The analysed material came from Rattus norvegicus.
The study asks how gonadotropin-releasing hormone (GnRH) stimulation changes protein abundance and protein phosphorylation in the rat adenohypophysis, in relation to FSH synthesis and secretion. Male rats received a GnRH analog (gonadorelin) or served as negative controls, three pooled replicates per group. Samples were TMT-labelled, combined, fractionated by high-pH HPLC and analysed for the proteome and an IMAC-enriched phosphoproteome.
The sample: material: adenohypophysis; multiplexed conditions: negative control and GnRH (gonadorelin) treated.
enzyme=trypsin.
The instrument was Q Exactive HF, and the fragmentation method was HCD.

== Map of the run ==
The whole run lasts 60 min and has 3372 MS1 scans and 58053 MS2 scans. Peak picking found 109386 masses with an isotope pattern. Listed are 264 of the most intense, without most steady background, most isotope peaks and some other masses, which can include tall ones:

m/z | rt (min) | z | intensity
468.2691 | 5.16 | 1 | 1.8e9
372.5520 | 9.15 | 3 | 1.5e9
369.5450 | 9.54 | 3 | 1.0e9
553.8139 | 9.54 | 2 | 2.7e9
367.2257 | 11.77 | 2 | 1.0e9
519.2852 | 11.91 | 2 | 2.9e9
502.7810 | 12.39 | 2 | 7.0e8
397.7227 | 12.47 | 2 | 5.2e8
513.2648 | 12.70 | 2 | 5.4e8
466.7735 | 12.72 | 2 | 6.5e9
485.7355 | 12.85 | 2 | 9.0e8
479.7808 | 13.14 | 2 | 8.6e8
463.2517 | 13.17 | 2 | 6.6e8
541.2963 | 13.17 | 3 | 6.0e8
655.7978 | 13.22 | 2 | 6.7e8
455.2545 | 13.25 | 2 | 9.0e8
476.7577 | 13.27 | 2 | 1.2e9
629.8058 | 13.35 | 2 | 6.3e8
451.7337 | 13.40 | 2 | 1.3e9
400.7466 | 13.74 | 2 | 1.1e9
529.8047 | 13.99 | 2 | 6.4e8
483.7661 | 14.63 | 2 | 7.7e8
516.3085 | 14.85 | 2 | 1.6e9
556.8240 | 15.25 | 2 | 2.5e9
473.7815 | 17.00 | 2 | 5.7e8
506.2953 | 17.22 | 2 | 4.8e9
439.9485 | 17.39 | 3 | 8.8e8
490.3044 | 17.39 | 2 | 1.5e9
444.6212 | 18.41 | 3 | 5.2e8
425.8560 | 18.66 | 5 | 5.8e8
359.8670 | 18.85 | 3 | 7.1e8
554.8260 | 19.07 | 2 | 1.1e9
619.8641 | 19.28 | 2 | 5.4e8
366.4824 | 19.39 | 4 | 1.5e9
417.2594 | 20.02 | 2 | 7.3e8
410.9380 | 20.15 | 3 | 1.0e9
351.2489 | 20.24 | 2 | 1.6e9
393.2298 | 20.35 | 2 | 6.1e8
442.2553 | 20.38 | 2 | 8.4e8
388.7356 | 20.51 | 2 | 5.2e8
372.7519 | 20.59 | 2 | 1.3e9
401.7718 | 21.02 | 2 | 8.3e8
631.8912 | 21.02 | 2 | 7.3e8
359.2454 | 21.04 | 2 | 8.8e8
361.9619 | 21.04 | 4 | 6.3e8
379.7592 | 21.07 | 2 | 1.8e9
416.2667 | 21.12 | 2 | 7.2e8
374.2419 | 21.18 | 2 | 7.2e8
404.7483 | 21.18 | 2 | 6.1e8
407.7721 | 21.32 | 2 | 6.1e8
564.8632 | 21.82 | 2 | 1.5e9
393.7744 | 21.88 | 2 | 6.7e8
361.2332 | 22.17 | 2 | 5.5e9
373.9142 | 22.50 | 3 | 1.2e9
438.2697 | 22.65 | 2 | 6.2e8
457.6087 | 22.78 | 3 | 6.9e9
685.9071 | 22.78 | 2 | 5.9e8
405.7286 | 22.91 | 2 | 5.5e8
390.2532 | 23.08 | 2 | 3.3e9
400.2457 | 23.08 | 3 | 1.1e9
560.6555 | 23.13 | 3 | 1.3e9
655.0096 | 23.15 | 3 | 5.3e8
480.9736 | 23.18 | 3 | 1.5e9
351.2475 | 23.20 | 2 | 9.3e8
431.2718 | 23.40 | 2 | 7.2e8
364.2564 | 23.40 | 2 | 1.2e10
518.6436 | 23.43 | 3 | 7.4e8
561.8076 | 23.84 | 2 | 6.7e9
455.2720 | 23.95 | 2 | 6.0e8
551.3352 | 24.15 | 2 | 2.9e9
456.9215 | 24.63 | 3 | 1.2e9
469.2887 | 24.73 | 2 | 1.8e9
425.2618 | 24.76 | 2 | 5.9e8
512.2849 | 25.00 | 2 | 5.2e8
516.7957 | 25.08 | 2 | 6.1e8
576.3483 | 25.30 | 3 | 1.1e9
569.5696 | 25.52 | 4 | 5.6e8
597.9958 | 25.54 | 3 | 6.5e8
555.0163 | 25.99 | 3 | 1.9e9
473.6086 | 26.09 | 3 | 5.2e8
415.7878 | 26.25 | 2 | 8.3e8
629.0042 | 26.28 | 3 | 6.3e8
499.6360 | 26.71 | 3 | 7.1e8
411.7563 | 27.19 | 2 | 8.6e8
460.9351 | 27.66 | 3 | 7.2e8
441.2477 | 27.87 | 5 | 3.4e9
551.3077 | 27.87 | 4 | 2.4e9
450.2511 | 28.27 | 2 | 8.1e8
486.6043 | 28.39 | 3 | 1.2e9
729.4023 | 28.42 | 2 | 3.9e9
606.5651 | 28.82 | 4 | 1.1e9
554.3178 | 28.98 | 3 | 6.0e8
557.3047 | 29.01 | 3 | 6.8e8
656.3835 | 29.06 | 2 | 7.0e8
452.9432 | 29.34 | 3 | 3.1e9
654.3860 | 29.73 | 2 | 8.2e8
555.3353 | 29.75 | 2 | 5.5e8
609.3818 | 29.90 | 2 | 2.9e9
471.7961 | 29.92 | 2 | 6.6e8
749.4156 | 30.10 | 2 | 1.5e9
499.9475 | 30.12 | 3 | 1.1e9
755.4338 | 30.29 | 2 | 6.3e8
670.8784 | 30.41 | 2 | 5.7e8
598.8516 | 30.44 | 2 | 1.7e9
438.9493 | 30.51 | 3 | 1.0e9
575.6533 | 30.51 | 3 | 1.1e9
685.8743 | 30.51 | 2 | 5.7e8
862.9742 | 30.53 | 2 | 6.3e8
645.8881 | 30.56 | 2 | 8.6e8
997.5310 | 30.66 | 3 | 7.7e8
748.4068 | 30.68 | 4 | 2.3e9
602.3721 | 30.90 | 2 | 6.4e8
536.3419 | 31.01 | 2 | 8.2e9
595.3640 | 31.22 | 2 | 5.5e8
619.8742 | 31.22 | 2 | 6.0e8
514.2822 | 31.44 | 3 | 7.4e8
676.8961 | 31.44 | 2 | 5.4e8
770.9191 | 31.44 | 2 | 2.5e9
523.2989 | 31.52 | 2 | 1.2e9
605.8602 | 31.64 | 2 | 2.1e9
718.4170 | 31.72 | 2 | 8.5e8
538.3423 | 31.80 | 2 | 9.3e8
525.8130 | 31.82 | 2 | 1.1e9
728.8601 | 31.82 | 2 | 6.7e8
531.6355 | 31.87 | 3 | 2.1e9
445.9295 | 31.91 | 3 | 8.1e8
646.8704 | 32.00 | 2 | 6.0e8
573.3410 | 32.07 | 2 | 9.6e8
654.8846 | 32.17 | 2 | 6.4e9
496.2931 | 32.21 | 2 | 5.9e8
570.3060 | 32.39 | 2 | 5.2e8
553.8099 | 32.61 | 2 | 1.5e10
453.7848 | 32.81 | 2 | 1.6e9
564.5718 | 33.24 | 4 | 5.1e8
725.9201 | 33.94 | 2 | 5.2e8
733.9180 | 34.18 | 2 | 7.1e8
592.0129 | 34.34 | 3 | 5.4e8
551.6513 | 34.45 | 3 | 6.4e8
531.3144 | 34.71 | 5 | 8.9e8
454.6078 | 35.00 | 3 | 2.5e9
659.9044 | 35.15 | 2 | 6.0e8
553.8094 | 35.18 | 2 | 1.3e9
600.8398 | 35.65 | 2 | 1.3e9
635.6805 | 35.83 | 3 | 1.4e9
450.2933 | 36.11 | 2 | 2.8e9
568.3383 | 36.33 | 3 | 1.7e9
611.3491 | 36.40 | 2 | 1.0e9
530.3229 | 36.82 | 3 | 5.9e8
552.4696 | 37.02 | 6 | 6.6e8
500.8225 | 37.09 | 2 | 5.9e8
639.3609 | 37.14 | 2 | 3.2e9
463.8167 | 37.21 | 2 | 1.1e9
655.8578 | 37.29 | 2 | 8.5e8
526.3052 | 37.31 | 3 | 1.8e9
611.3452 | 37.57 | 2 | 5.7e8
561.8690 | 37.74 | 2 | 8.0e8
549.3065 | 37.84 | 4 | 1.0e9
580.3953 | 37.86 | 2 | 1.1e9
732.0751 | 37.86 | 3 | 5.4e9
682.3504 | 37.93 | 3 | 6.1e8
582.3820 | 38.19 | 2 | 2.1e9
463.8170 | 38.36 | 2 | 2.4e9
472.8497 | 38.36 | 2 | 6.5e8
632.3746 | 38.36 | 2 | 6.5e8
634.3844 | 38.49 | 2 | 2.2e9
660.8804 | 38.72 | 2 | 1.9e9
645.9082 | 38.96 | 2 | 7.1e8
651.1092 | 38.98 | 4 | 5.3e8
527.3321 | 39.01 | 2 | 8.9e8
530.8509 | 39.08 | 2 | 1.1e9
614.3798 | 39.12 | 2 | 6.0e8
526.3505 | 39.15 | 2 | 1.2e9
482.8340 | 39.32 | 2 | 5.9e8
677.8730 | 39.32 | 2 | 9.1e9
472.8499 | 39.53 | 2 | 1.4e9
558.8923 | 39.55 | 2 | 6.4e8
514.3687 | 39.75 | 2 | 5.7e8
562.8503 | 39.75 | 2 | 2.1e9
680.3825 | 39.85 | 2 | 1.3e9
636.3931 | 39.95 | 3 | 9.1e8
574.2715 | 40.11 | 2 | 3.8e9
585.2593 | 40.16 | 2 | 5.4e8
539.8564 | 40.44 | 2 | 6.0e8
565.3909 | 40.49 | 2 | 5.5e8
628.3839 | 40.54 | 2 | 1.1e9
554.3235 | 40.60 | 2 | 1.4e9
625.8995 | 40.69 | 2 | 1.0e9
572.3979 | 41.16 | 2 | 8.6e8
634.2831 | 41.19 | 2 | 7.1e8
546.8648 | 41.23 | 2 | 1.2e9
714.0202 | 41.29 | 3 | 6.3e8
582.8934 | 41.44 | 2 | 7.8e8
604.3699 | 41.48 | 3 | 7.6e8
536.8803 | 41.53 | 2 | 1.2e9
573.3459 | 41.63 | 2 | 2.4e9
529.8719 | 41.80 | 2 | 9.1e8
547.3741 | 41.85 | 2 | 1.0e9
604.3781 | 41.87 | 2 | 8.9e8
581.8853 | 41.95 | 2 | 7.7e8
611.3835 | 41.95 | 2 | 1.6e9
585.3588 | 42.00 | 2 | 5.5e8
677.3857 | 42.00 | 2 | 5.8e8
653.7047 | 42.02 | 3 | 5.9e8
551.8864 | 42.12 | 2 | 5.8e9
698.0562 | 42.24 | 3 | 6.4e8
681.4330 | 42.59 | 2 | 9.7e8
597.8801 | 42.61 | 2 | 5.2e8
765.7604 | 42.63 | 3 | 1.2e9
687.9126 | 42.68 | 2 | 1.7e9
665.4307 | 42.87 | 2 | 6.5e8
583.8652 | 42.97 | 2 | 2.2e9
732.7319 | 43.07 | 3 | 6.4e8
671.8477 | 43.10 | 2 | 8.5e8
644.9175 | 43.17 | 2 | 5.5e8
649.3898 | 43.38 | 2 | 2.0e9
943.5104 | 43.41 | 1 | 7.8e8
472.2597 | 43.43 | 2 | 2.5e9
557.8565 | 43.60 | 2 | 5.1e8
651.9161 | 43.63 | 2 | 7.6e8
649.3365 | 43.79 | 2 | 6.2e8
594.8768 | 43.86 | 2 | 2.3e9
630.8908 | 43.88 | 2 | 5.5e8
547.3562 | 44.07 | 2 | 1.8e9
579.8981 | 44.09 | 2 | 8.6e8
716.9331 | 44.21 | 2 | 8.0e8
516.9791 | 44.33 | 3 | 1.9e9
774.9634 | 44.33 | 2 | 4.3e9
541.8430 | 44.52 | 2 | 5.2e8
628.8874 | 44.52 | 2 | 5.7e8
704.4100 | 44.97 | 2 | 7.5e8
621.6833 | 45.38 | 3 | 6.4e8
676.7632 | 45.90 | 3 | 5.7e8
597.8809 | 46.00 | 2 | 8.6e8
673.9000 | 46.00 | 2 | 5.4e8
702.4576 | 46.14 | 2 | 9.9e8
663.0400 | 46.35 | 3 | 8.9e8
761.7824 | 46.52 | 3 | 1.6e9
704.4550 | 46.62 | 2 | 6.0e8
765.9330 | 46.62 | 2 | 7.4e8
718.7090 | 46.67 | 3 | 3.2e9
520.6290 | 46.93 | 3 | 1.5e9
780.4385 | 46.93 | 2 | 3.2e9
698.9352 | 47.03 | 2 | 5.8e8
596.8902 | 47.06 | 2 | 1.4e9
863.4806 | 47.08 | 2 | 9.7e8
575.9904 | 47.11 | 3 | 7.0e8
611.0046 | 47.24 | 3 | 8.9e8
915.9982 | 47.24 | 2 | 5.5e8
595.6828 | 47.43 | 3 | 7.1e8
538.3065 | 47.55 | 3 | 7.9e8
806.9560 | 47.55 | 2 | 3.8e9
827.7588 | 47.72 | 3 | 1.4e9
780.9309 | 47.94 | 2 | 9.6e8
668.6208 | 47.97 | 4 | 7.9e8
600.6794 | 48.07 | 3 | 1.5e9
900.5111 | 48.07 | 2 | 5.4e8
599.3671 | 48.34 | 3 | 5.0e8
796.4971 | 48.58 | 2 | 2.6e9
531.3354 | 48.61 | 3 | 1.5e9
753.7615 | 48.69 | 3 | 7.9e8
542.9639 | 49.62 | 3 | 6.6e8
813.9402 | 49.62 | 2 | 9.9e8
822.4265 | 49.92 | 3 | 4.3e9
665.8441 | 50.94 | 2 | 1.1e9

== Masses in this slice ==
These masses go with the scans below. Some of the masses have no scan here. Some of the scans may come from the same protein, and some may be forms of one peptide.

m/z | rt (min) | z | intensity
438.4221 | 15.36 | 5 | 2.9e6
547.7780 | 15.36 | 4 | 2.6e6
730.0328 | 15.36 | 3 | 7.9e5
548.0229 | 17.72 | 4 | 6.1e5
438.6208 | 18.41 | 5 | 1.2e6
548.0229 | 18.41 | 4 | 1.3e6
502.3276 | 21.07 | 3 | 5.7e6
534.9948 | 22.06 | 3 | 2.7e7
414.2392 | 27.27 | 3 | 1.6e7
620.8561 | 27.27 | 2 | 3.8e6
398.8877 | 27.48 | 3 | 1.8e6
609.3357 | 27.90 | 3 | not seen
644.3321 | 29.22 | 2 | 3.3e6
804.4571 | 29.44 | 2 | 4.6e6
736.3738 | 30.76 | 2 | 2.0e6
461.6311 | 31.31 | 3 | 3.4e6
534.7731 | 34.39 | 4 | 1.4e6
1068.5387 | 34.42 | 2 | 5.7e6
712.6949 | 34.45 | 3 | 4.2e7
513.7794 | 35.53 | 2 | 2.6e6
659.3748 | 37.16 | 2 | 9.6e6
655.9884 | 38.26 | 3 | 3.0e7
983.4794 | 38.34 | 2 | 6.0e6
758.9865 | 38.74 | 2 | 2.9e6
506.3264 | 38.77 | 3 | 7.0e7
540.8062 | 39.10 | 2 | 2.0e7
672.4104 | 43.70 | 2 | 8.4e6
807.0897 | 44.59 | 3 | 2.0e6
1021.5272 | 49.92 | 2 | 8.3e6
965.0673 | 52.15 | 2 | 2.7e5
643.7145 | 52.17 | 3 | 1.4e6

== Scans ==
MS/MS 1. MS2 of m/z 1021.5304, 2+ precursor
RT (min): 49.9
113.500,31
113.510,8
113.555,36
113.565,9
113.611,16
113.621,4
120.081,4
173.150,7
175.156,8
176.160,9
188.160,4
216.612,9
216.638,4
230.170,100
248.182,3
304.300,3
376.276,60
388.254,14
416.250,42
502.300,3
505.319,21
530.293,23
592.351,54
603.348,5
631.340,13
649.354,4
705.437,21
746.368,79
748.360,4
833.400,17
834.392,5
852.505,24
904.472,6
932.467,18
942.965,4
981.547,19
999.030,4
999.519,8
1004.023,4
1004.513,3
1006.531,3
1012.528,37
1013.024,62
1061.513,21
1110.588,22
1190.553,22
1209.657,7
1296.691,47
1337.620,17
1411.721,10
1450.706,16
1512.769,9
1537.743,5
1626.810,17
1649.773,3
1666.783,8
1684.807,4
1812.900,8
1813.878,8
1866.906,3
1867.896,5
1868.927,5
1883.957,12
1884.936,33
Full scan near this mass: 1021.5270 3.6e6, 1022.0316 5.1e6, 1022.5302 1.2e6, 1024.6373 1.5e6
Candidate: (+229.16)-WNTDSVEEFLSEK(+229.16), secure, 99%
From: Selenoprotein F (Selenof, Q923V8)
Labelled peaks:
230.17 → tag ion
746.37 → b_4
1013.02 → parent-NH3++
376.28 → y_1
592.35 → y_3
1296.69 → y_9
416.25 → b_1
1012.53 → parent-H2O++
852.51 → y_5
530.29 → b_2
1190.55 → b_8
1110.59 → y_7
505.32 → y_2
1061.51 → b_7
705.44 → y_4
981.55 → y_6
932.47 → b_6
1626.81 → y_12
833.40 → b_5
1337.62 → b_9
1450.71 → b_10
388.25 → a_1
631.34 → b_3
1411.72 → y_10
1512.77 → y_11
1666.78 → b_12
1209.66 → y_8
904.47 → a_6
1537.74 → b_11
603.35 → a_3
120.08 → immonium F
502.30 → a_2

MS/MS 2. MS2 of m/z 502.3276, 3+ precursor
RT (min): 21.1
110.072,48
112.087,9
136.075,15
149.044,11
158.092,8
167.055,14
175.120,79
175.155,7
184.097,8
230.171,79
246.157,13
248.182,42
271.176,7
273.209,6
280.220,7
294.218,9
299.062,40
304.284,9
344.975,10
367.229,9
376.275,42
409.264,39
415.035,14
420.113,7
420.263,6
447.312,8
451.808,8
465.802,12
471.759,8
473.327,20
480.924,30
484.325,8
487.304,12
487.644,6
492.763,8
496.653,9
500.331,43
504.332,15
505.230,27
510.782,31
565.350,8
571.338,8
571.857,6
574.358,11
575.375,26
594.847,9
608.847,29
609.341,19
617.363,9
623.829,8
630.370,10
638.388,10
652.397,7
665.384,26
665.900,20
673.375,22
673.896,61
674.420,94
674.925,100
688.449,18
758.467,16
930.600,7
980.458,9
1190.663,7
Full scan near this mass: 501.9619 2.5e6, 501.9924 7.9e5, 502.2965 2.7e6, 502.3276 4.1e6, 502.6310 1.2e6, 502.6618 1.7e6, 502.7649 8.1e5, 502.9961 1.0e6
Candidate: (+229.16)-K(+229.16)TELAQK(+229.16), probable, 90%
From: IST1 homolog (Ist1, Q568Z6)
Labelled peaks:
230.17 → tag ion
376.28 → y_1
409.26 → b_3++
575.38 → y_3
688.45 → y_4
504.33 → y_2
465.80 → b_4++
487.30 → y_2-NH3
496.65 → parent-NH3+++
294.22 → b_1++
565.35 → b_6++
930.60 → b_4

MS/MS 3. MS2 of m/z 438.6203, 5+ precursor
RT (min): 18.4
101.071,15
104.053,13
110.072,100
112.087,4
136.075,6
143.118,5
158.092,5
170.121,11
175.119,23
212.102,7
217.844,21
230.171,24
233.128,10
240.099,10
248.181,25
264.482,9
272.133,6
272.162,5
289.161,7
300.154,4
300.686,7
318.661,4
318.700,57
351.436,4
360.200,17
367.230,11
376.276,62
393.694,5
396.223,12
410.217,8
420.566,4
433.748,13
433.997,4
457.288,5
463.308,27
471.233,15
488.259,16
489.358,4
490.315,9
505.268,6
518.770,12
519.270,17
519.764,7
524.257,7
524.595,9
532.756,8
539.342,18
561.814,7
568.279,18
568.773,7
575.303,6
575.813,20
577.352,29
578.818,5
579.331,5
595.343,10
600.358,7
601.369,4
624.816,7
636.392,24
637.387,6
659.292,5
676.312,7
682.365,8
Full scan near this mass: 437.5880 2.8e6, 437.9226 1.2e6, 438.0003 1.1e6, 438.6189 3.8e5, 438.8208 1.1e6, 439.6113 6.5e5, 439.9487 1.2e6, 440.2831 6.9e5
Candidate: (+229.16)-HLN(+0.98)SHMNALHQGMQANR, probable, 95%
From: Glucose-6-phosphate 1-dehydrogenase (G6pdx, P05370)
Labelled peaks:
110.07 → immonium H
230.17 → tag ion
175.12 → y_1
568.28 → b_8++
360.20 → y_3
488.26 → y_4
101.07 → immonium Q
471.23 → y_4-NH3
104.05 → immonium M
367.23 → b_1
595.34 → b_3
524.60 → b_12+++ 13C
410.22 → b_5++
532.76 → b_7++
682.37 → b_4
624.82 → b_9++
524.26 → b_12+++
676.31 → y_6
289.16 → y_2
272.13 → y_2-NH3
158.09 → y_1-NH3
659.29 → y_6-NH3
112.09 → immonium R-NH3

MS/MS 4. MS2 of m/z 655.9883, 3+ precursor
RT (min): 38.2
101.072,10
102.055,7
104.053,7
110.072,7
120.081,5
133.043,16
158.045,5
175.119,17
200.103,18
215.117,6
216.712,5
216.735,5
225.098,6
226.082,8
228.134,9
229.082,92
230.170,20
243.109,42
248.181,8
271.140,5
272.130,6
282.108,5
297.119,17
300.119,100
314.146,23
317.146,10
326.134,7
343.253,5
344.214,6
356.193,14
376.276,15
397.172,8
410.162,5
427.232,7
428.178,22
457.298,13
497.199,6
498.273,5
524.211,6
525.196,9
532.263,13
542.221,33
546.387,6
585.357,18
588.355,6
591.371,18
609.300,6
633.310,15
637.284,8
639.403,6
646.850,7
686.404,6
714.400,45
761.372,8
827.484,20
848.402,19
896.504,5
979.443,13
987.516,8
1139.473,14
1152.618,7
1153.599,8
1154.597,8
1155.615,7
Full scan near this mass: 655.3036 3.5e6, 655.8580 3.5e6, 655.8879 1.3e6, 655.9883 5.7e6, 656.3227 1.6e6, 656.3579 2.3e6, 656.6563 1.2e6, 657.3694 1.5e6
Candidate: (+229.16)-NIQEIC(+57.02)MSQTGWNR, secure, 99%
From: Glucose-6-phosphate 1-dehydrogenase (G6pdx, P05370)
Labelled peaks:
714.40 → b_4
827.48 → b_5
230.17 → tag ion
848.40 → y_7
585.36 → b_3
175.12 → y_1
133.04 → immonium C(cam)
633.31 → y_5
1139.47 → y_9
457.30 → b_2
532.26 → y_4
979.44 → y_8
101.07 → immonium Q
317.15 → int(SQT)
987.52 → b_6
761.37 → y_6
104.05 → immonium M
102.06 → immonium E
344.21 → b_1
686.40 → a_4

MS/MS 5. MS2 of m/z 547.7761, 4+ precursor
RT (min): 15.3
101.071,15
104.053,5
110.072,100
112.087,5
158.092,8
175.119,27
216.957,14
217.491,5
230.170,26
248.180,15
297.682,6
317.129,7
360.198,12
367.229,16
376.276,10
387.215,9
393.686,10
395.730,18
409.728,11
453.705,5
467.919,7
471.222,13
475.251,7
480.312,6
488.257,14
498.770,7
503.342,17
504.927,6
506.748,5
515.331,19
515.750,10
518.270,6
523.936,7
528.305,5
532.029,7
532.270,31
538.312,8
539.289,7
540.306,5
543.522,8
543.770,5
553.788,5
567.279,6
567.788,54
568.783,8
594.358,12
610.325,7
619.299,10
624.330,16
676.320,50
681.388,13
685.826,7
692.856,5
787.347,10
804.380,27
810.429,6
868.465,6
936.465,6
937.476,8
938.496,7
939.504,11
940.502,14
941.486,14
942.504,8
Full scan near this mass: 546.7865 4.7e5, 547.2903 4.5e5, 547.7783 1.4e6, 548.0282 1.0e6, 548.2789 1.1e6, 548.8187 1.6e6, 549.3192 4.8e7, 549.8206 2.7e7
Relative to scan 3, this peptide measures about 0.99 Da lighter. The peaks in common include scan 3's b_1, y_1, y_3, y_4 and y_6. Moved by the same mass, divided by the ion's charge: that scan's b_3 to 594.36, b_4 to 681.39, b_5++ to 409.73, b_7++ to 532.27, b_8++ to 567.79.
Candidate: (+229.16)-HLNSHMNALHQGMQANR, secure, 99%
From: Glucose-6-phosphate 1-dehydrogenase (G6pdx, P05370)
Labelled peaks:
110.07 → immonium H
567.79 → b_8++
676.32 → y_6
532.27 → b_7++
175.12 → y_1
804.38 → y_7
230.17 → tag ion
367.23 → b_1
624.33 → b_9++
101.07 → immonium Q
488.26 → y_4
681.39 → b_4
471.22 → y_8++
360.20 → y_3
594.36 → b_3
409.73 → b_5++
619.30 → y_5
787.35 → y_7-NH3
543.52 → parent-NH3++++
158.09 → y_1-NH3
317.13 → int(MNA)
475.25 → b_6++
685.83 → y_12++
523.94 → b_12+++
297.68 → b_3++
504.93 → b_11+++
480.31 → b_2
112.09 → immonium R-NH3
692.86 → b_10++
104.05 → immonium M
543.77 → parent-NH3++++ 13C

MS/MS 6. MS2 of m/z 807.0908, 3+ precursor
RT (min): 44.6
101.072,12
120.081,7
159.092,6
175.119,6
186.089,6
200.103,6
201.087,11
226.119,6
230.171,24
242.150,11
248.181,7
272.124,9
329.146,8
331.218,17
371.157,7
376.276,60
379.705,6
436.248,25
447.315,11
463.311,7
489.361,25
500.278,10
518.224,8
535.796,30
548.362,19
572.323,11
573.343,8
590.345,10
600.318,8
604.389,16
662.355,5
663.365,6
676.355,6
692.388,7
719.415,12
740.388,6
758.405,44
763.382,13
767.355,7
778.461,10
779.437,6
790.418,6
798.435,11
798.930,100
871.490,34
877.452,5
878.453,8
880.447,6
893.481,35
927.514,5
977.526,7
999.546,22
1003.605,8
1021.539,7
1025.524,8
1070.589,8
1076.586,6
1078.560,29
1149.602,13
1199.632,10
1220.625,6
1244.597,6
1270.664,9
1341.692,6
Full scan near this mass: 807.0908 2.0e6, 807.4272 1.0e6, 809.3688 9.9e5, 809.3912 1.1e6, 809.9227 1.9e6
Candidate: (+229.16)-TPGSWLQAEAAGQSSDDIK(+229.16), secure, 99%
From: WAS/WASL-interacting protein family member 3 (Wipf3, Q9Z0G8)
Labelled peaks:
376.28 → y_1
758.41 → b_5
893.48 → y_6
871.49 → b_6
1078.56 → y_8
489.36 → y_2
230.17 → tag ion
999.55 → b_7
331.22 → b_1
604.39 → y_3
1149.60 → y_9
719.42 → y_4
101.07 → immonium Q
201.09 → int(AE)
572.32 → b_4
242.15 → int(LQ)
1199.63 → b_9
272.12 → int(AEA)
1270.66 → b_10
329.15 → int(QAE)
1070.59 → b_8
1021.54 → y_7
1341.69 → b_11
159.09 → immonium W
200.10 → int(QA)
1220.63 → y_10
740.39 → b_5-H2O
186.09 → int(GQ)

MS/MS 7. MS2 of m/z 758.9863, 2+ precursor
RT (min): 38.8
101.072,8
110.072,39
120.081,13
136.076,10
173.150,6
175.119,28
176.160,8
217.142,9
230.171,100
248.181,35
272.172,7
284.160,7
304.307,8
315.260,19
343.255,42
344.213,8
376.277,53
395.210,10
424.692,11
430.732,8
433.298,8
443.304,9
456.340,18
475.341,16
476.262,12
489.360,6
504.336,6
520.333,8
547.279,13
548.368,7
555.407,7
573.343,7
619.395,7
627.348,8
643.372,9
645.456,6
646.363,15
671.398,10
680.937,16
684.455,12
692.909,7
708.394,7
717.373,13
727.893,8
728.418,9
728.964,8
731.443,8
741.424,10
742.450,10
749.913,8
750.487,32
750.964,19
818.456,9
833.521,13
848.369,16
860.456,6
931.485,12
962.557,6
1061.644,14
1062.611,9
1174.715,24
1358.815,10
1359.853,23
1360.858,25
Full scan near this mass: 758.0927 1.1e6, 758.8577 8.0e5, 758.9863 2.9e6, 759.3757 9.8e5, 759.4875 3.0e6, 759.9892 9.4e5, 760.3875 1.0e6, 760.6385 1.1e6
Candidate: (+229.16)-IIVEK(+229.16)PFGR, secure, 99%
From: Glucose-6-phosphate 1-dehydrogenase (G6pdx, P05370)
Labelled peaks:
230.17 → tag ion
343.26 → b_1
175.12 → y_1
1174.72 → y_8
315.26 → a_1
456.34 → b_2
833.52 → y_5
120.08 → immonium F
684.46 → b_4
476.26 → y_4
555.41 → b_3
962.56 → y_6

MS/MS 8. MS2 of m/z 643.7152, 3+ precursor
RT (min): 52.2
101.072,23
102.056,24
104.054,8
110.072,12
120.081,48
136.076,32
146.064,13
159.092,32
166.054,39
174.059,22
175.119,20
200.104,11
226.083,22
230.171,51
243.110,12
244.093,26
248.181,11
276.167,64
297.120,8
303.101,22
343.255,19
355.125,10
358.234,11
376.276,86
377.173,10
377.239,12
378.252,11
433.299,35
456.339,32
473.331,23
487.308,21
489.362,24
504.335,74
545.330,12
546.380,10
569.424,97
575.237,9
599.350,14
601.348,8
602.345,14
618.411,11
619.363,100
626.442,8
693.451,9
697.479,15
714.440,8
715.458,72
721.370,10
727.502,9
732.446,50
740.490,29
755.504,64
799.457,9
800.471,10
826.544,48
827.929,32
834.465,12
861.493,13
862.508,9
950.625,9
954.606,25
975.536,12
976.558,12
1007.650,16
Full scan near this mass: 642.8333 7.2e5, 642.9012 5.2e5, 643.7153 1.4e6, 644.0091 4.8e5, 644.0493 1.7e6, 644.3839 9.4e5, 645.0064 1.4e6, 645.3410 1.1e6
Candidate: (+229.16)-LLLWAQNELDQK(+229.16), secure, 99%
From: BWK-1 (Gid8, A0A8I6AEK9)
Labelled peaks:
619.36 → y_3
569.42 → b_3
376.28 → y_1
504.34 → y_2
755.50 → b_4
230.17 → tag ion
732.45 → y_4
826.54 → b_5
456.34 → b_2
159.09 → immonium W
244.09 → int(NE)
954.61 → b_6
102.06 → immonium E
101.07 → immonium Q
226.08 → int(NE-H2O)
487.31 → y_2-NH3
343.26 → b_1
861.49 → y_5
975.54 → y_6
243.11 → int(QN)
200.10 → int(AQ)
601.35 → y_3-H2O
714.44 → y_4-H2O

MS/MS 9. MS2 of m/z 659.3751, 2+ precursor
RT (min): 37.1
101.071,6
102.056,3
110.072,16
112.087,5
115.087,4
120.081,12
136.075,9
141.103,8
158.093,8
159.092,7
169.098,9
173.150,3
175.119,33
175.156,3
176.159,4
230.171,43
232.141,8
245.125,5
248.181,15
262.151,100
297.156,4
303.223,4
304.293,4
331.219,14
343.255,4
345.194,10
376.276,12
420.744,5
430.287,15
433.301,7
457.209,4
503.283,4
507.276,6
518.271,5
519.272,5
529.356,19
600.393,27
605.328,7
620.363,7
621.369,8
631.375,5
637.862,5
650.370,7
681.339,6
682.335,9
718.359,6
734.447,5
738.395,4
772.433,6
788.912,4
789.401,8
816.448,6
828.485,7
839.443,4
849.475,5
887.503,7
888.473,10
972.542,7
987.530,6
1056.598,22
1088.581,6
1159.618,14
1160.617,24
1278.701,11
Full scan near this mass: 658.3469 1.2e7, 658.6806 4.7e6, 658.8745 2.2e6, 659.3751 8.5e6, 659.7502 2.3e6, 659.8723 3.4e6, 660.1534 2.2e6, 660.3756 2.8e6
Candidate: (+229.16)-TVVAPMLDSR, secure, 99%
From: procollagen galactosyltransferase (Colgalt1, A6K9X0)
Labelled peaks:
262.15 → y_2
230.17 → tag ion
175.12 → y_1
600.39 → b_4
1056.60 → b_8
529.36 → b_3
430.29 → b_2
331.22 → b_1
169.10 → int(AP)
158.09 → y_1-NH3
789.40 → y_7
141.10 → int(AP-CO)
650.37 → parent-H2O++
828.49 → b_6
987.53 → y_9
718.36 → y_6
245.13 → y_2-NH3
112.09 → immonium R-NH3
457.21 → int(PMLD)
303.22 → a_1

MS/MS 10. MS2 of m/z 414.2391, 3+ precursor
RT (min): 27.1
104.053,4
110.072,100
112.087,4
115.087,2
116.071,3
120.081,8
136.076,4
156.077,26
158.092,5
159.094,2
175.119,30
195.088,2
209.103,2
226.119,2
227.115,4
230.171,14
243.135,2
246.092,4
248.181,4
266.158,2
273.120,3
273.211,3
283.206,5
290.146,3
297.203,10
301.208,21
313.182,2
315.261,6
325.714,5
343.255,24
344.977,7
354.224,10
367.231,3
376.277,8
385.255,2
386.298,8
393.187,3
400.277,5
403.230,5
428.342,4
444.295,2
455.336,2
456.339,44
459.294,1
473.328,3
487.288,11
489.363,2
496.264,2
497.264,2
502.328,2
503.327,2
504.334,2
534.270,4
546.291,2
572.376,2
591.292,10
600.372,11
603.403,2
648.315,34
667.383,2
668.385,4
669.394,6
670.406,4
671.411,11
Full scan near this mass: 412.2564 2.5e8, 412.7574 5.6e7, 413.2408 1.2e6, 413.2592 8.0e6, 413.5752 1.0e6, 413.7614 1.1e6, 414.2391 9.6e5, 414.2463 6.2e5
Candidate: (+229.16)-ILHGGMIDR, secure, 99%
From: Protein associated with LIN7 2, MAGUK p55 family member (Pals2, B5DFE0)
Labelled peaks:
110.07 → immonium H
456.34 → b_2
648.32 → y_6
175.12 → y_1
343.26 → b_1
230.17 → tag ion
297.20 → b_3++
591.29 → y_5
354.22 → b_5++
315.26 → a_1
158.09 → y_1-NH3
403.23 → y_3
325.71 → b_4++
428.34 → a_2
104.05 → immonium M
534.27 → y_4
246.09 → int(GGM)
112.09 → immonium R-NH3
273.12 → y_2-NH3
393.19 → y_7++
290.15 → y_2
159.09 → y_1-NH3 13C
195.09 → int(HG)

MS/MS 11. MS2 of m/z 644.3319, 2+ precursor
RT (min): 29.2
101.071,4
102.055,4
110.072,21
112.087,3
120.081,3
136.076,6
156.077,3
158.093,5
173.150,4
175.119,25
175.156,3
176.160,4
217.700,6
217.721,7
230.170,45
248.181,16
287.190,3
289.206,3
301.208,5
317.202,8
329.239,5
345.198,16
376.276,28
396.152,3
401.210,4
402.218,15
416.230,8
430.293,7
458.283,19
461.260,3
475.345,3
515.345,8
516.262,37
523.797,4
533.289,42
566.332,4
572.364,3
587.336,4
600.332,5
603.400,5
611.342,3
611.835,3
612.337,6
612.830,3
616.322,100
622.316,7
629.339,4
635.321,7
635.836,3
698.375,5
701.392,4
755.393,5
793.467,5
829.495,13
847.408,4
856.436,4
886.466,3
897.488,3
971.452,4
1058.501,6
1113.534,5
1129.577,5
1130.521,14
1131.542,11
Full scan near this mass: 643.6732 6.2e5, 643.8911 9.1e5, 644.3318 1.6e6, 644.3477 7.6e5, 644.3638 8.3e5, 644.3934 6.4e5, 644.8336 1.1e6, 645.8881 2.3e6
Candidate: (+229.16)-SFFSGTQER, probable, 90%
From: Integrin alpha-1 (Itga1, P18614)
Labelled peaks:
230.17 → tag ion
175.12 → y_1
317.20 → b_1
635.32 → parent-H2O++
158.09 → y_1-NH3
698.38 → b_4
755.39 → b_5
1113.53 → b_8
101.07 → immonium Q
102.06 → immonium E
856.44 → b_6
971.45 → y_8
112.09 → immonium R-NH3
120.08 → immonium F
611.34 → b_3
289.21 → a_1

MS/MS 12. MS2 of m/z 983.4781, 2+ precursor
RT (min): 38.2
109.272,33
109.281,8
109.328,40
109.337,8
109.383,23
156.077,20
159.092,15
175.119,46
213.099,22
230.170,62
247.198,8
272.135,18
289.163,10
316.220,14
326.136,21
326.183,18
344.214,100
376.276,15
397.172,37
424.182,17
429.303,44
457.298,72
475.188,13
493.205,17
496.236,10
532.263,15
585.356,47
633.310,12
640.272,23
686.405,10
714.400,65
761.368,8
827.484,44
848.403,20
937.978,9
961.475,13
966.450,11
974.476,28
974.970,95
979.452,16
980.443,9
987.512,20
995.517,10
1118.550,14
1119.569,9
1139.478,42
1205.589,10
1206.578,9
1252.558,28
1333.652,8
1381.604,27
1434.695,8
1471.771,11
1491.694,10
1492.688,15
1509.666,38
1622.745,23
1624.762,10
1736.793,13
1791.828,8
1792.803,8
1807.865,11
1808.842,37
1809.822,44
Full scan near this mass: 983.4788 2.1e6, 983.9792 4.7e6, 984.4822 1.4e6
Same neutral mass as scan 4, at another charge and at about the same time. Recurring here: scan 4's b_6, y_1, y_4, y_5, y_6, y_7, y_8 and y_9.
Candidate: (+229.16)-NIQEIC(+57.02)MSQTGWNR, secure, 99%
From: Glucose-6-phosphate 1-dehydrogenase (G6pdx, P05370)
Labelled peaks:
344.21 → b_1
974.97 → parent-NH3++
457.30 → b_2
714.40 → b_4
230.17 → tag ion
585.36 → b_3
175.12 → y_1
429.30 → a_2
827.48 → b_5
1139.48 → y_9
1509.67 → y_12
1252.56 → y_10
974.48 → parent-H2O++
1381.60 → y_11
1622.75 → y_13
987.51 → b_6
848.40 → y_7
272.14 → y_2-NH3
979.45 → y_8
532.26 → y_4
159.09 → immonium W
1118.55 → b_7
316.22 → a_1
633.31 → y_5
289.16 → y_2
686.41 → a_4
1205.59 → b_8
1434.70 → b_10
1333.65 → b_9
1791.83 → b_13
761.37 → y_6

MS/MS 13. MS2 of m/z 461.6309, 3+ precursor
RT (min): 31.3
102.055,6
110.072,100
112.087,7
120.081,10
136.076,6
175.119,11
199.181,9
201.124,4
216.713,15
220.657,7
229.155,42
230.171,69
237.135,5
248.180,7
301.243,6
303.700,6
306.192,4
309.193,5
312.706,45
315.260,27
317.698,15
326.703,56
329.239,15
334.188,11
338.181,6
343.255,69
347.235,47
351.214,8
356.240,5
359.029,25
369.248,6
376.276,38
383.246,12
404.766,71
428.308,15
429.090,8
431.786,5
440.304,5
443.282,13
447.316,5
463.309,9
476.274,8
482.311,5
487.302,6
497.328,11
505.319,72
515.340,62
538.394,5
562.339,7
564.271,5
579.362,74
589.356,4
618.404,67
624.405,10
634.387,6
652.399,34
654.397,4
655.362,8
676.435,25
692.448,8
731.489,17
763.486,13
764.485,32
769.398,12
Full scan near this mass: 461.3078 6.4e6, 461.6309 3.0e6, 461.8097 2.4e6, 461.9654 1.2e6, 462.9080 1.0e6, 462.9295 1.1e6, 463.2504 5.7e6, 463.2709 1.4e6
Candidate: (+229.16)-VVSHLIEK(+229.16), secure, 99%
From: Plakophilin-3 (Pkp3, D3ZJ50)
Labelled peaks:
110.07 → immonium H
505.32 → y_2
230.17 → tag ion
618.40 → y_3
515.34 → b_3
326.70 → b_4++
376.28 → y_1
652.40 → b_4
731.49 → y_4
329.24 → b_1
428.31 → b_2
317.70 → b_4-H2O++
383.25 → b_5++
497.33 → b_3-H2O
624.41 → a_4
338.18 → int(SHL)
102.06 → immonium E
634.39 → b_4-H2O
301.24 → a_1

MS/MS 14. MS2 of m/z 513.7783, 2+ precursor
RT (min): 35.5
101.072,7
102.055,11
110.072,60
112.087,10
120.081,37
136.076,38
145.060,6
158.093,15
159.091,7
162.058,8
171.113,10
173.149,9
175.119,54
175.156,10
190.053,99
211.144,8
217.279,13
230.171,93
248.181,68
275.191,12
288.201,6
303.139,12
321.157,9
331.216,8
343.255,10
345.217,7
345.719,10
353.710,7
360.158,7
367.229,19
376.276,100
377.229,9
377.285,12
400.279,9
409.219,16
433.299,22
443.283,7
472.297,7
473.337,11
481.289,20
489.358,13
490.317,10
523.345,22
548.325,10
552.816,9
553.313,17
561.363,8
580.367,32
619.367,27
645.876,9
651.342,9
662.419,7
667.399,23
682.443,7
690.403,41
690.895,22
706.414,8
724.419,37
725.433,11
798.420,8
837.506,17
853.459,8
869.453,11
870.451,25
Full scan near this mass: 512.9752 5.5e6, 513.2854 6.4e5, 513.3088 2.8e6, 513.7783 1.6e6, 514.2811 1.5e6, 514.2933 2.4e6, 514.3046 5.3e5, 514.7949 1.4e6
Candidate: (+42.01)-M(+15.99)LGSGFK(+229.16), secure, 99%
From: IST1 homolog (Ist1, Q568Z6)
Labelled peaks:
376.28 → y_1
190.05 → b_1
230.17 → tag ion
120.08 → immonium F
724.42 → y_5
580.37 → y_3
667.40 → y_4
523.35 → y_2
837.51 → y_6
303.14 → b_2
162.06 → a_1
706.41 → y_5-H2O
353.71 → y_5-H2O++
360.16 → b_3

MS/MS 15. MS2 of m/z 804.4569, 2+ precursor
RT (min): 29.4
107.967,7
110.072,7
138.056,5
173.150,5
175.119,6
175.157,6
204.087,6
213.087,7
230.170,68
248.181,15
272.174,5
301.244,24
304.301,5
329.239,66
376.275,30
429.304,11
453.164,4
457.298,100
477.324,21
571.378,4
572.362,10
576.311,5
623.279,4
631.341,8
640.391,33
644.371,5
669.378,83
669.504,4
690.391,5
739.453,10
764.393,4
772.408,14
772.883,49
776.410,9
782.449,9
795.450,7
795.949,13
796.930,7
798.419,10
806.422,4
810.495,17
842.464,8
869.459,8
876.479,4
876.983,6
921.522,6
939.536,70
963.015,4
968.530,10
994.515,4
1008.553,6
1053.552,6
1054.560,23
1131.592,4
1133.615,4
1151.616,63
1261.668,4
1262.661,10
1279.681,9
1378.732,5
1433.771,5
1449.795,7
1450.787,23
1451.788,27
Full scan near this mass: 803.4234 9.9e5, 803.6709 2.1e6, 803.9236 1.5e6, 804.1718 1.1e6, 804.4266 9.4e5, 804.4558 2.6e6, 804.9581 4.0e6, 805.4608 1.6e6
Candidate: (+229.16)-VQPN(+0.98)EAVYTK(+229.16), secure, 99%
From: Glucose-6-phosphate 1-dehydrogenase (G6pdx, P05370)
Labelled peaks:
457.30 → b_2
669.38 → b_4
939.54 → y_6
230.17 → tag ion
329.24 → b_1
1151.62 → y_8
640.39 → y_3
376.28 → y_1
301.24 → a_1
1054.56 → y_7
477.32 → y_2
810.50 → y_5
795.95 → parent-NH3++
429.30 → a_2
1262.66 → y_9-NH3
798.42 → b_5
739.45 → y_4
968.53 → b_7
1279.68 → y_9
631.34 → y_9-H2O++
869.46 → b_6
795.45 → parent-H2O++
213.09 → int(PN(+0.98))
921.52 → y_6-H2O
576.31 → y_8++
1133.62 → y_8-H2O
1131.59 → b_8
1261.67 → y_9-H2O

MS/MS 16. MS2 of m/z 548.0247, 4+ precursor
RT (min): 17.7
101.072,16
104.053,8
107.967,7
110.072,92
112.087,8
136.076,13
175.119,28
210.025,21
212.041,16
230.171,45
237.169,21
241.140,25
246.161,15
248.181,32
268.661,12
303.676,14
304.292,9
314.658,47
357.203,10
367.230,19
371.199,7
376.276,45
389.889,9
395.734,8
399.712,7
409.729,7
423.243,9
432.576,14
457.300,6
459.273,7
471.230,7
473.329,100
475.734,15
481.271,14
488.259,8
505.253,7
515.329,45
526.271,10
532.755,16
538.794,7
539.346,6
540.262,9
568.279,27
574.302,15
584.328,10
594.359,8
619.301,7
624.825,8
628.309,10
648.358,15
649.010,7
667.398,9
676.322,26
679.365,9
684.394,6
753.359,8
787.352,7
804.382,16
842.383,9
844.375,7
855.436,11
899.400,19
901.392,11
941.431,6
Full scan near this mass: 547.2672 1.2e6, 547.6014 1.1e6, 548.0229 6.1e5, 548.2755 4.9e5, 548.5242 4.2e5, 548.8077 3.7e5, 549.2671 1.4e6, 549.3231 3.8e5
Same neutral mass as scan 3, at another charge. A modification may sit on another residue here, which would move the fragments between the two sites. The peaks in common include scan 3's b_1, b_8++, b_9++, y_1, y_4 and y_6.
Candidate: (+229.16)-HLNSHMN(+0.98)ALHQGMQANR, favoured, 80%
From: Glucose-6-phosphate 1-dehydrogenase (G6pdx, P05370), if the peptide is right
Labelled peaks:
110.07 → immonium H
230.17 → tag ion
175.12 → y_1
568.28 → b_8++
676.32 → y_6
367.23 → b_1
101.07 → immonium Q
804.38 → y_7
624.83 → b_9++
488.26 → y_4
104.05 → immonium M
594.36 → b_3
112.09 → immonium R-NH3
409.73 → b_5++
787.35 → y_7-NH3
505.25 → b_11+++
619.30 → y_5
941.43 → y_8

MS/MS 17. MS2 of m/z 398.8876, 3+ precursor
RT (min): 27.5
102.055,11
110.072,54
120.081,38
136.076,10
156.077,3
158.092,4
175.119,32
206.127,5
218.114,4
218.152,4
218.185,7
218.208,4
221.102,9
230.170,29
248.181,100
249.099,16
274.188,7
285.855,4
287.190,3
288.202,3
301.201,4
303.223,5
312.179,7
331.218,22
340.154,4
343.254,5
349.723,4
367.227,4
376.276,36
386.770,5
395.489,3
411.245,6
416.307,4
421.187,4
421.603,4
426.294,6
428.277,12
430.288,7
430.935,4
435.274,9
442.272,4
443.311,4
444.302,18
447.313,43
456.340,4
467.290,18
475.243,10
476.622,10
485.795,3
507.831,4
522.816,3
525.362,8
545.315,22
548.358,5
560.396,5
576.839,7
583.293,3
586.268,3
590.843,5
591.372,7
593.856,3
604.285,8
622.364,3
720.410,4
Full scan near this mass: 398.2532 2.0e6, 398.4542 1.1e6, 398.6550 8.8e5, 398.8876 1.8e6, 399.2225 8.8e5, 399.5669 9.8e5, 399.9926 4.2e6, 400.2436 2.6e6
Candidate: (+229.16)-TIFEYHR, secure, 99%
From: Plexin domain containing 1 (Plxdc1, D3ZEE4)
Labelled peaks:
110.07 → immonium H
120.08 → immonium F
175.12 → y_1
230.17 → tag ion
331.22 → b_1
444.30 → b_2
102.06 → immonium E
475.24 → y_3
136.08 → immonium Y
604.29 → y_4
591.37 → b_3
312.18 → y_2
426.29 → b_2-H2O
303.22 → a_1
416.31 → a_2
158.09 → y_1-NH3
720.41 → b_4
586.27 → y_4-H2O

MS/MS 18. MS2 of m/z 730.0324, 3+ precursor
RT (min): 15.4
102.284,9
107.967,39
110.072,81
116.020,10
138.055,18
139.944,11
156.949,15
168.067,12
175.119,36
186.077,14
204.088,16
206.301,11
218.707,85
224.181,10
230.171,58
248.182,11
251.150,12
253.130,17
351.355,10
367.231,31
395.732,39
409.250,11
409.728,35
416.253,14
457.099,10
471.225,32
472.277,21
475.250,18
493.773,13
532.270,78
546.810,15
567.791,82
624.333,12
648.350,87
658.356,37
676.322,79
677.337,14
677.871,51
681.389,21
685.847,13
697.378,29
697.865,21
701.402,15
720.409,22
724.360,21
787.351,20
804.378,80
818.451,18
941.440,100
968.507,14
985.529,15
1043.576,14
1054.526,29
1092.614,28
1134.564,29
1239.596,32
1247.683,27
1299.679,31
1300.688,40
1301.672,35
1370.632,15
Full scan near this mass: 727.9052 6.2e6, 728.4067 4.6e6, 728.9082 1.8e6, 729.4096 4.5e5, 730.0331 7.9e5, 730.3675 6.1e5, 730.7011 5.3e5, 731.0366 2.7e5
The same neutral mass as scan 5, at another charge and at about the same time. Shared peaks include that scan's b_6++, b_7++, b_8++, b_9++, y_1, y_6, y_7 and y_8++.
Candidate: (+229.16)-HLNSHMNALHQGMQANR, secure, 99%
From: Glucose-6-phosphate 1-dehydrogenase (G6pdx, P05370)
Labelled peaks:
941.44 → y_8
567.79 → b_8++
110.07 → immonium H
804.38 → y_7
676.32 → y_6
532.27 → b_7++
230.17 → tag ion
175.12 → y_1
409.73 → b_5++
1239.60 → y_11
471.23 → y_8++
367.23 → b_1
1054.53 → y_9
1134.56 → b_8
681.39 → b_4
724.36 → parent-NH3+++
787.35 → y_7-NH3
475.25 → b_6++
818.45 → b_5
624.33 → b_9++
251.15 → int(LH)

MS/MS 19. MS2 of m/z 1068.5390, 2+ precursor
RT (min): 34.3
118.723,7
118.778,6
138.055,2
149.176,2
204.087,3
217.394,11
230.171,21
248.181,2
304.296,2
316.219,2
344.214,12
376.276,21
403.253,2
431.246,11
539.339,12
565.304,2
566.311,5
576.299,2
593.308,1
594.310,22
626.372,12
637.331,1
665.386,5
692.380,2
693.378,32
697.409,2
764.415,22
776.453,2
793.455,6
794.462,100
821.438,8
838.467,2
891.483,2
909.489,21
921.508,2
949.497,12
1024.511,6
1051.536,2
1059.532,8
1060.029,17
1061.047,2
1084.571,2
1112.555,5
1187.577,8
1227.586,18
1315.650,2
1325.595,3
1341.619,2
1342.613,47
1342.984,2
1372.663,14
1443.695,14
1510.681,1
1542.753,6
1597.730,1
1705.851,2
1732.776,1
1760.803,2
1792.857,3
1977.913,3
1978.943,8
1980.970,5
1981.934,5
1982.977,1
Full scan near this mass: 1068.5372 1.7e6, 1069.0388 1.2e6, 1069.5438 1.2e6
Candidate: (+229.16)-NSYVAGQYDDPASYK(+229.16), secure, 99%
From: Glucose-6-phosphate 1-dehydrogenase (G6pdx, P05370)
Labelled peaks:
794.46 → y_5
1342.61 → b_10
693.38 → b_4
764.42 → b_5
594.31 → b_3
909.49 → y_6
230.17 → tag ion
376.28 → y_1
1227.59 → b_9
1060.03 → parent-NH3++
1443.70 → y_11
1372.66 → y_10
539.34 → y_2
626.37 → y_3
949.50 → b_7
344.21 → b_1
431.25 → b_2
1059.53 → parent-H2O++
821.44 → b_6
1187.58 → y_8
1024.51 → y_7
1542.75 → y_12
566.31 → a_3
665.39 → a_4
1112.56 → b_8
1325.60 → b_10-NH3
1792.86 → y_14
697.41 → y_4
1315.65 → y_9
403.25 → a_2
576.30 → b_3-H2O
1760.80 → b_14
316.22 → a_1
891.48 → y_6-H2O
776.45 → y_5-H2O
1084.57 → a_8
1597.73 → b_13

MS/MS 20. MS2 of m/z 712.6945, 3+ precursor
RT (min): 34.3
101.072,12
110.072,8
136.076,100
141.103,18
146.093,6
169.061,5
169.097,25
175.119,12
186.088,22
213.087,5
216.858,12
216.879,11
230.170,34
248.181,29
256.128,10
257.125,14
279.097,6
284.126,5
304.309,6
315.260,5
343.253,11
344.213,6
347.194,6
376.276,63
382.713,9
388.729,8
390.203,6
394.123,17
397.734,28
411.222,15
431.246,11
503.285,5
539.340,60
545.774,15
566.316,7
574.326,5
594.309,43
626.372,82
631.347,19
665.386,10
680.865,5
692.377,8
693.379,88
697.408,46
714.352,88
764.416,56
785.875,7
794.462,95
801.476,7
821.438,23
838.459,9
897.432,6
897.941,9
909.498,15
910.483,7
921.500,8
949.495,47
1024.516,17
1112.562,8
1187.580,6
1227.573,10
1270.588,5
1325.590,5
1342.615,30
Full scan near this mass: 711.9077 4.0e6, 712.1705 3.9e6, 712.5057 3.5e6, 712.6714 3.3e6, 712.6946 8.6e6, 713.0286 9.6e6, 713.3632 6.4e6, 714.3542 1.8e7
The same neutral mass as scan 19, in a different charge state and at about the same time. Recurring here: scan 19's y_1, y_2, y_3, y_4, y_5, y_6, y_7 and y_8.
Candidate: (+229.16)-NSYVAGQYDDPASYK(+229.16), secure, 99%
From: Glucose-6-phosphate 1-dehydrogenase (G6pdx, P05370)
Labelled peaks:
136.08 → immonium Y
794.46 → y_5
693.38 → b_4
626.37 → y_3
376.28 → y_1
539.34 → y_2
764.42 → b_5
949.50 → b_7
697.41 → y_4
594.31 → b_3
230.17 → tag ion
1342.62 → b_10
397.73 → y_5++
169.10 → int(PA)
821.44 → b_6
186.09 → int(GQ)
141.10 → int(PA-CO)
1024.52 → y_7
394.12 → int(YDD)
909.50 → y_6
257.13 → int(AGQ)
101.07 → immonium Q
431.25 → b_2
665.39 → a_4
256.13 → int(PAS)
388.73 → y_5-H2O++
921.50 → a_7
1112.56 → b_8
566.32 → a_3
344.21 → b_1
1187.58 → y_8
279.10 → int(YD)
213.09 → int(DP)
284.13 → int(DPA)
1325.59 → b_10-NH3

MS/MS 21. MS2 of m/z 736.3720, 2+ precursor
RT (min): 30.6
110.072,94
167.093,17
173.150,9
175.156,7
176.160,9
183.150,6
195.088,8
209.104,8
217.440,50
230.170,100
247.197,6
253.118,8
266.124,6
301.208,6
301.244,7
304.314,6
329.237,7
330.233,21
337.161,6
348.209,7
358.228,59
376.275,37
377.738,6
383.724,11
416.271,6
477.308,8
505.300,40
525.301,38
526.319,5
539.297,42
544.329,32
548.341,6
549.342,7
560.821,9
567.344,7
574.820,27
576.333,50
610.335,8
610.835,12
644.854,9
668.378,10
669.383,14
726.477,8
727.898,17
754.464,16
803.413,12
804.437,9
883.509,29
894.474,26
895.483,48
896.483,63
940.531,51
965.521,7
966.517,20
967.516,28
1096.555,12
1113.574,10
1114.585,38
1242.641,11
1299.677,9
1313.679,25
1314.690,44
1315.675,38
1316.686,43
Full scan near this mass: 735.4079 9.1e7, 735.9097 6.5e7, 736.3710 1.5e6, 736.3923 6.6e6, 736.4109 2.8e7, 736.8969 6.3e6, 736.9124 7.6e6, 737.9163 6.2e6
Candidate: none found

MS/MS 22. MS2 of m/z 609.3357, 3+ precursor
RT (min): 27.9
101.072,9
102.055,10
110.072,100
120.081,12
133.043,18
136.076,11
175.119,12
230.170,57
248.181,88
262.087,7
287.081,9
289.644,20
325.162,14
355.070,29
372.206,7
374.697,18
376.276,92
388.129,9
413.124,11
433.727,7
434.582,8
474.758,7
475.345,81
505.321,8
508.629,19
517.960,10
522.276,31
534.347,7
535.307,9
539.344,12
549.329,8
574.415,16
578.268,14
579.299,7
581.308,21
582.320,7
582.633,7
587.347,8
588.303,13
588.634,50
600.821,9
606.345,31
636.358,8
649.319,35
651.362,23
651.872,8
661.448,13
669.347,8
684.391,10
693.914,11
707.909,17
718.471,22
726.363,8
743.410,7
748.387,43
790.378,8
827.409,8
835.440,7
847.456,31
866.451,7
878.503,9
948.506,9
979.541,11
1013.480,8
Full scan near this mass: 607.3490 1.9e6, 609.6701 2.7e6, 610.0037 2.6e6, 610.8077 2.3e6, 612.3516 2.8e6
Candidate: (+229.16)-SNM(+15.99)AVVTC(+57.02)GSVVK(+229.16), secure, 99%
From: Stromal cell derived factor 2 (Sdf2, D4A4H5)
Labelled peaks:
376.28 → y_1
475.35 → y_2
230.17 → tag ion
748.39 → b_5
649.32 → b_4
847.46 → b_6
718.47 → y_5
133.04 → immonium C(cam)
574.42 → y_3
661.45 → y_4
979.54 → y_7
684.39 → b_5-CH4SO
878.50 → y_6
948.51 → b_7

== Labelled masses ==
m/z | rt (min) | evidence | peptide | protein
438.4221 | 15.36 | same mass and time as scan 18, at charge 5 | (+229.16)-HLNSHMNALHQGMQANR | G6pdx
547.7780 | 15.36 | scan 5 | (+229.16)-HLNSHMNALHQGMQANR | G6pdx
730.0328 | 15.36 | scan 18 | (+229.16)-HLNSHMNALHQGMQANR | G6pdx
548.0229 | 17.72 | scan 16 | (+229.16)-HLNSHMN(+0.98)ALHQGMQANR (uncertain) | G6pdx, if the peptide is right
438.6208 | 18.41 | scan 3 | (+229.16)-HLN(+0.98)SHMNALHQGMQANR | G6pdx
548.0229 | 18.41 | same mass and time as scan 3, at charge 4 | (+229.16)-HLN(+0.98)SHMNALHQGMQANR | G6pdx
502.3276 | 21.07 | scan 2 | (+229.16)-K(+229.16)TELAQK(+229.16) | Ist1
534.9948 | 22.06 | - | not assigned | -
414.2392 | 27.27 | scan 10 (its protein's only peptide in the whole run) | (+229.16)-ILHGGMIDR | Pals2 (rests on one peptide)
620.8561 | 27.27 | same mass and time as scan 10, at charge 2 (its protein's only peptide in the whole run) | (+229.16)-ILHGGMIDR | Pals2 (rests on one peptide)
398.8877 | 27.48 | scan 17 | (+229.16)-TIFEYHR | Plxdc1
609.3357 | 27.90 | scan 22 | (+229.16)-SNM(+15.99)AVVTC(+57.02)GSVVK(+229.16) | Sdf2
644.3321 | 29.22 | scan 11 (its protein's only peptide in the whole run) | (+229.16)-SFFSGTQER | Itga1 (rests on one peptide)
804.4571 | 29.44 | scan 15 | (+229.16)-VQPN(+0.98)EAVYTK(+229.16) | G6pdx
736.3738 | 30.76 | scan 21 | not assigned | -
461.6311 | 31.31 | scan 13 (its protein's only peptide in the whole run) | (+229.16)-VVSHLIEK(+229.16) | Pkp3 (rests on one peptide)
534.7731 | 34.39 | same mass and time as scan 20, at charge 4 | (+229.16)-NSYVAGQYDDPASYK(+229.16) | G6pdx
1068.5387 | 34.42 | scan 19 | (+229.16)-NSYVAGQYDDPASYK(+229.16) | G6pdx
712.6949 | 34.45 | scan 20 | (+229.16)-NSYVAGQYDDPASYK(+229.16) | G6pdx
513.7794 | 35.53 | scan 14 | (+42.01)-M(+15.99)LGSGFK(+229.16) | Ist1
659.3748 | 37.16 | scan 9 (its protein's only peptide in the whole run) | (+229.16)-TVVAPMLDSR | Colgalt1 (rests on one peptide)
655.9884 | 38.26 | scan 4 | (+229.16)-NIQEIC(+57.02)MSQTGWNR | G6pdx
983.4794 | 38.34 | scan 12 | (+229.16)-NIQEIC(+57.02)MSQTGWNR | G6pdx
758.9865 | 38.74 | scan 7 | (+229.16)-IIVEK(+229.16)PFGR | G6pdx
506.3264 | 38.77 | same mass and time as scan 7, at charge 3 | (+229.16)-IIVEK(+229.16)PFGR | G6pdx
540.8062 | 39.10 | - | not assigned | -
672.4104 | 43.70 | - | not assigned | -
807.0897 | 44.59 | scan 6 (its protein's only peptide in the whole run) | (+229.16)-TPGSWLQAEAAGQSSDDIK(+229.16) | Wipf3 (rests on one peptide)
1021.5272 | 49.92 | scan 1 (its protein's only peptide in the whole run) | (+229.16)-WNTDSVEEFLSEK(+229.16) | Selenof (rests on one peptide)
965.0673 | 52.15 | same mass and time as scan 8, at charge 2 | (+229.16)-LLLWAQNELDQK(+229.16) | Gid8
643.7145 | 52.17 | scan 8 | (+229.16)-LLLWAQNELDQK(+229.16) | Gid8

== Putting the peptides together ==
- Scans 2 and 14: 2 peptides of IST1 homolog (Ist1, Q568Z6). These scans cover residues 1-7 and 29-35 of its 366 residues.
- Scans 3, 4, 5, 7, 12, 15, 18, 19 and 20: 5 peptides of Glucose-6-phosphate 1-dehydrogenase (G6pdx, P05370). These scans cover residues 105-136, 153-175 and 394-403 of its 515 residues. Scan 16 may belong here too.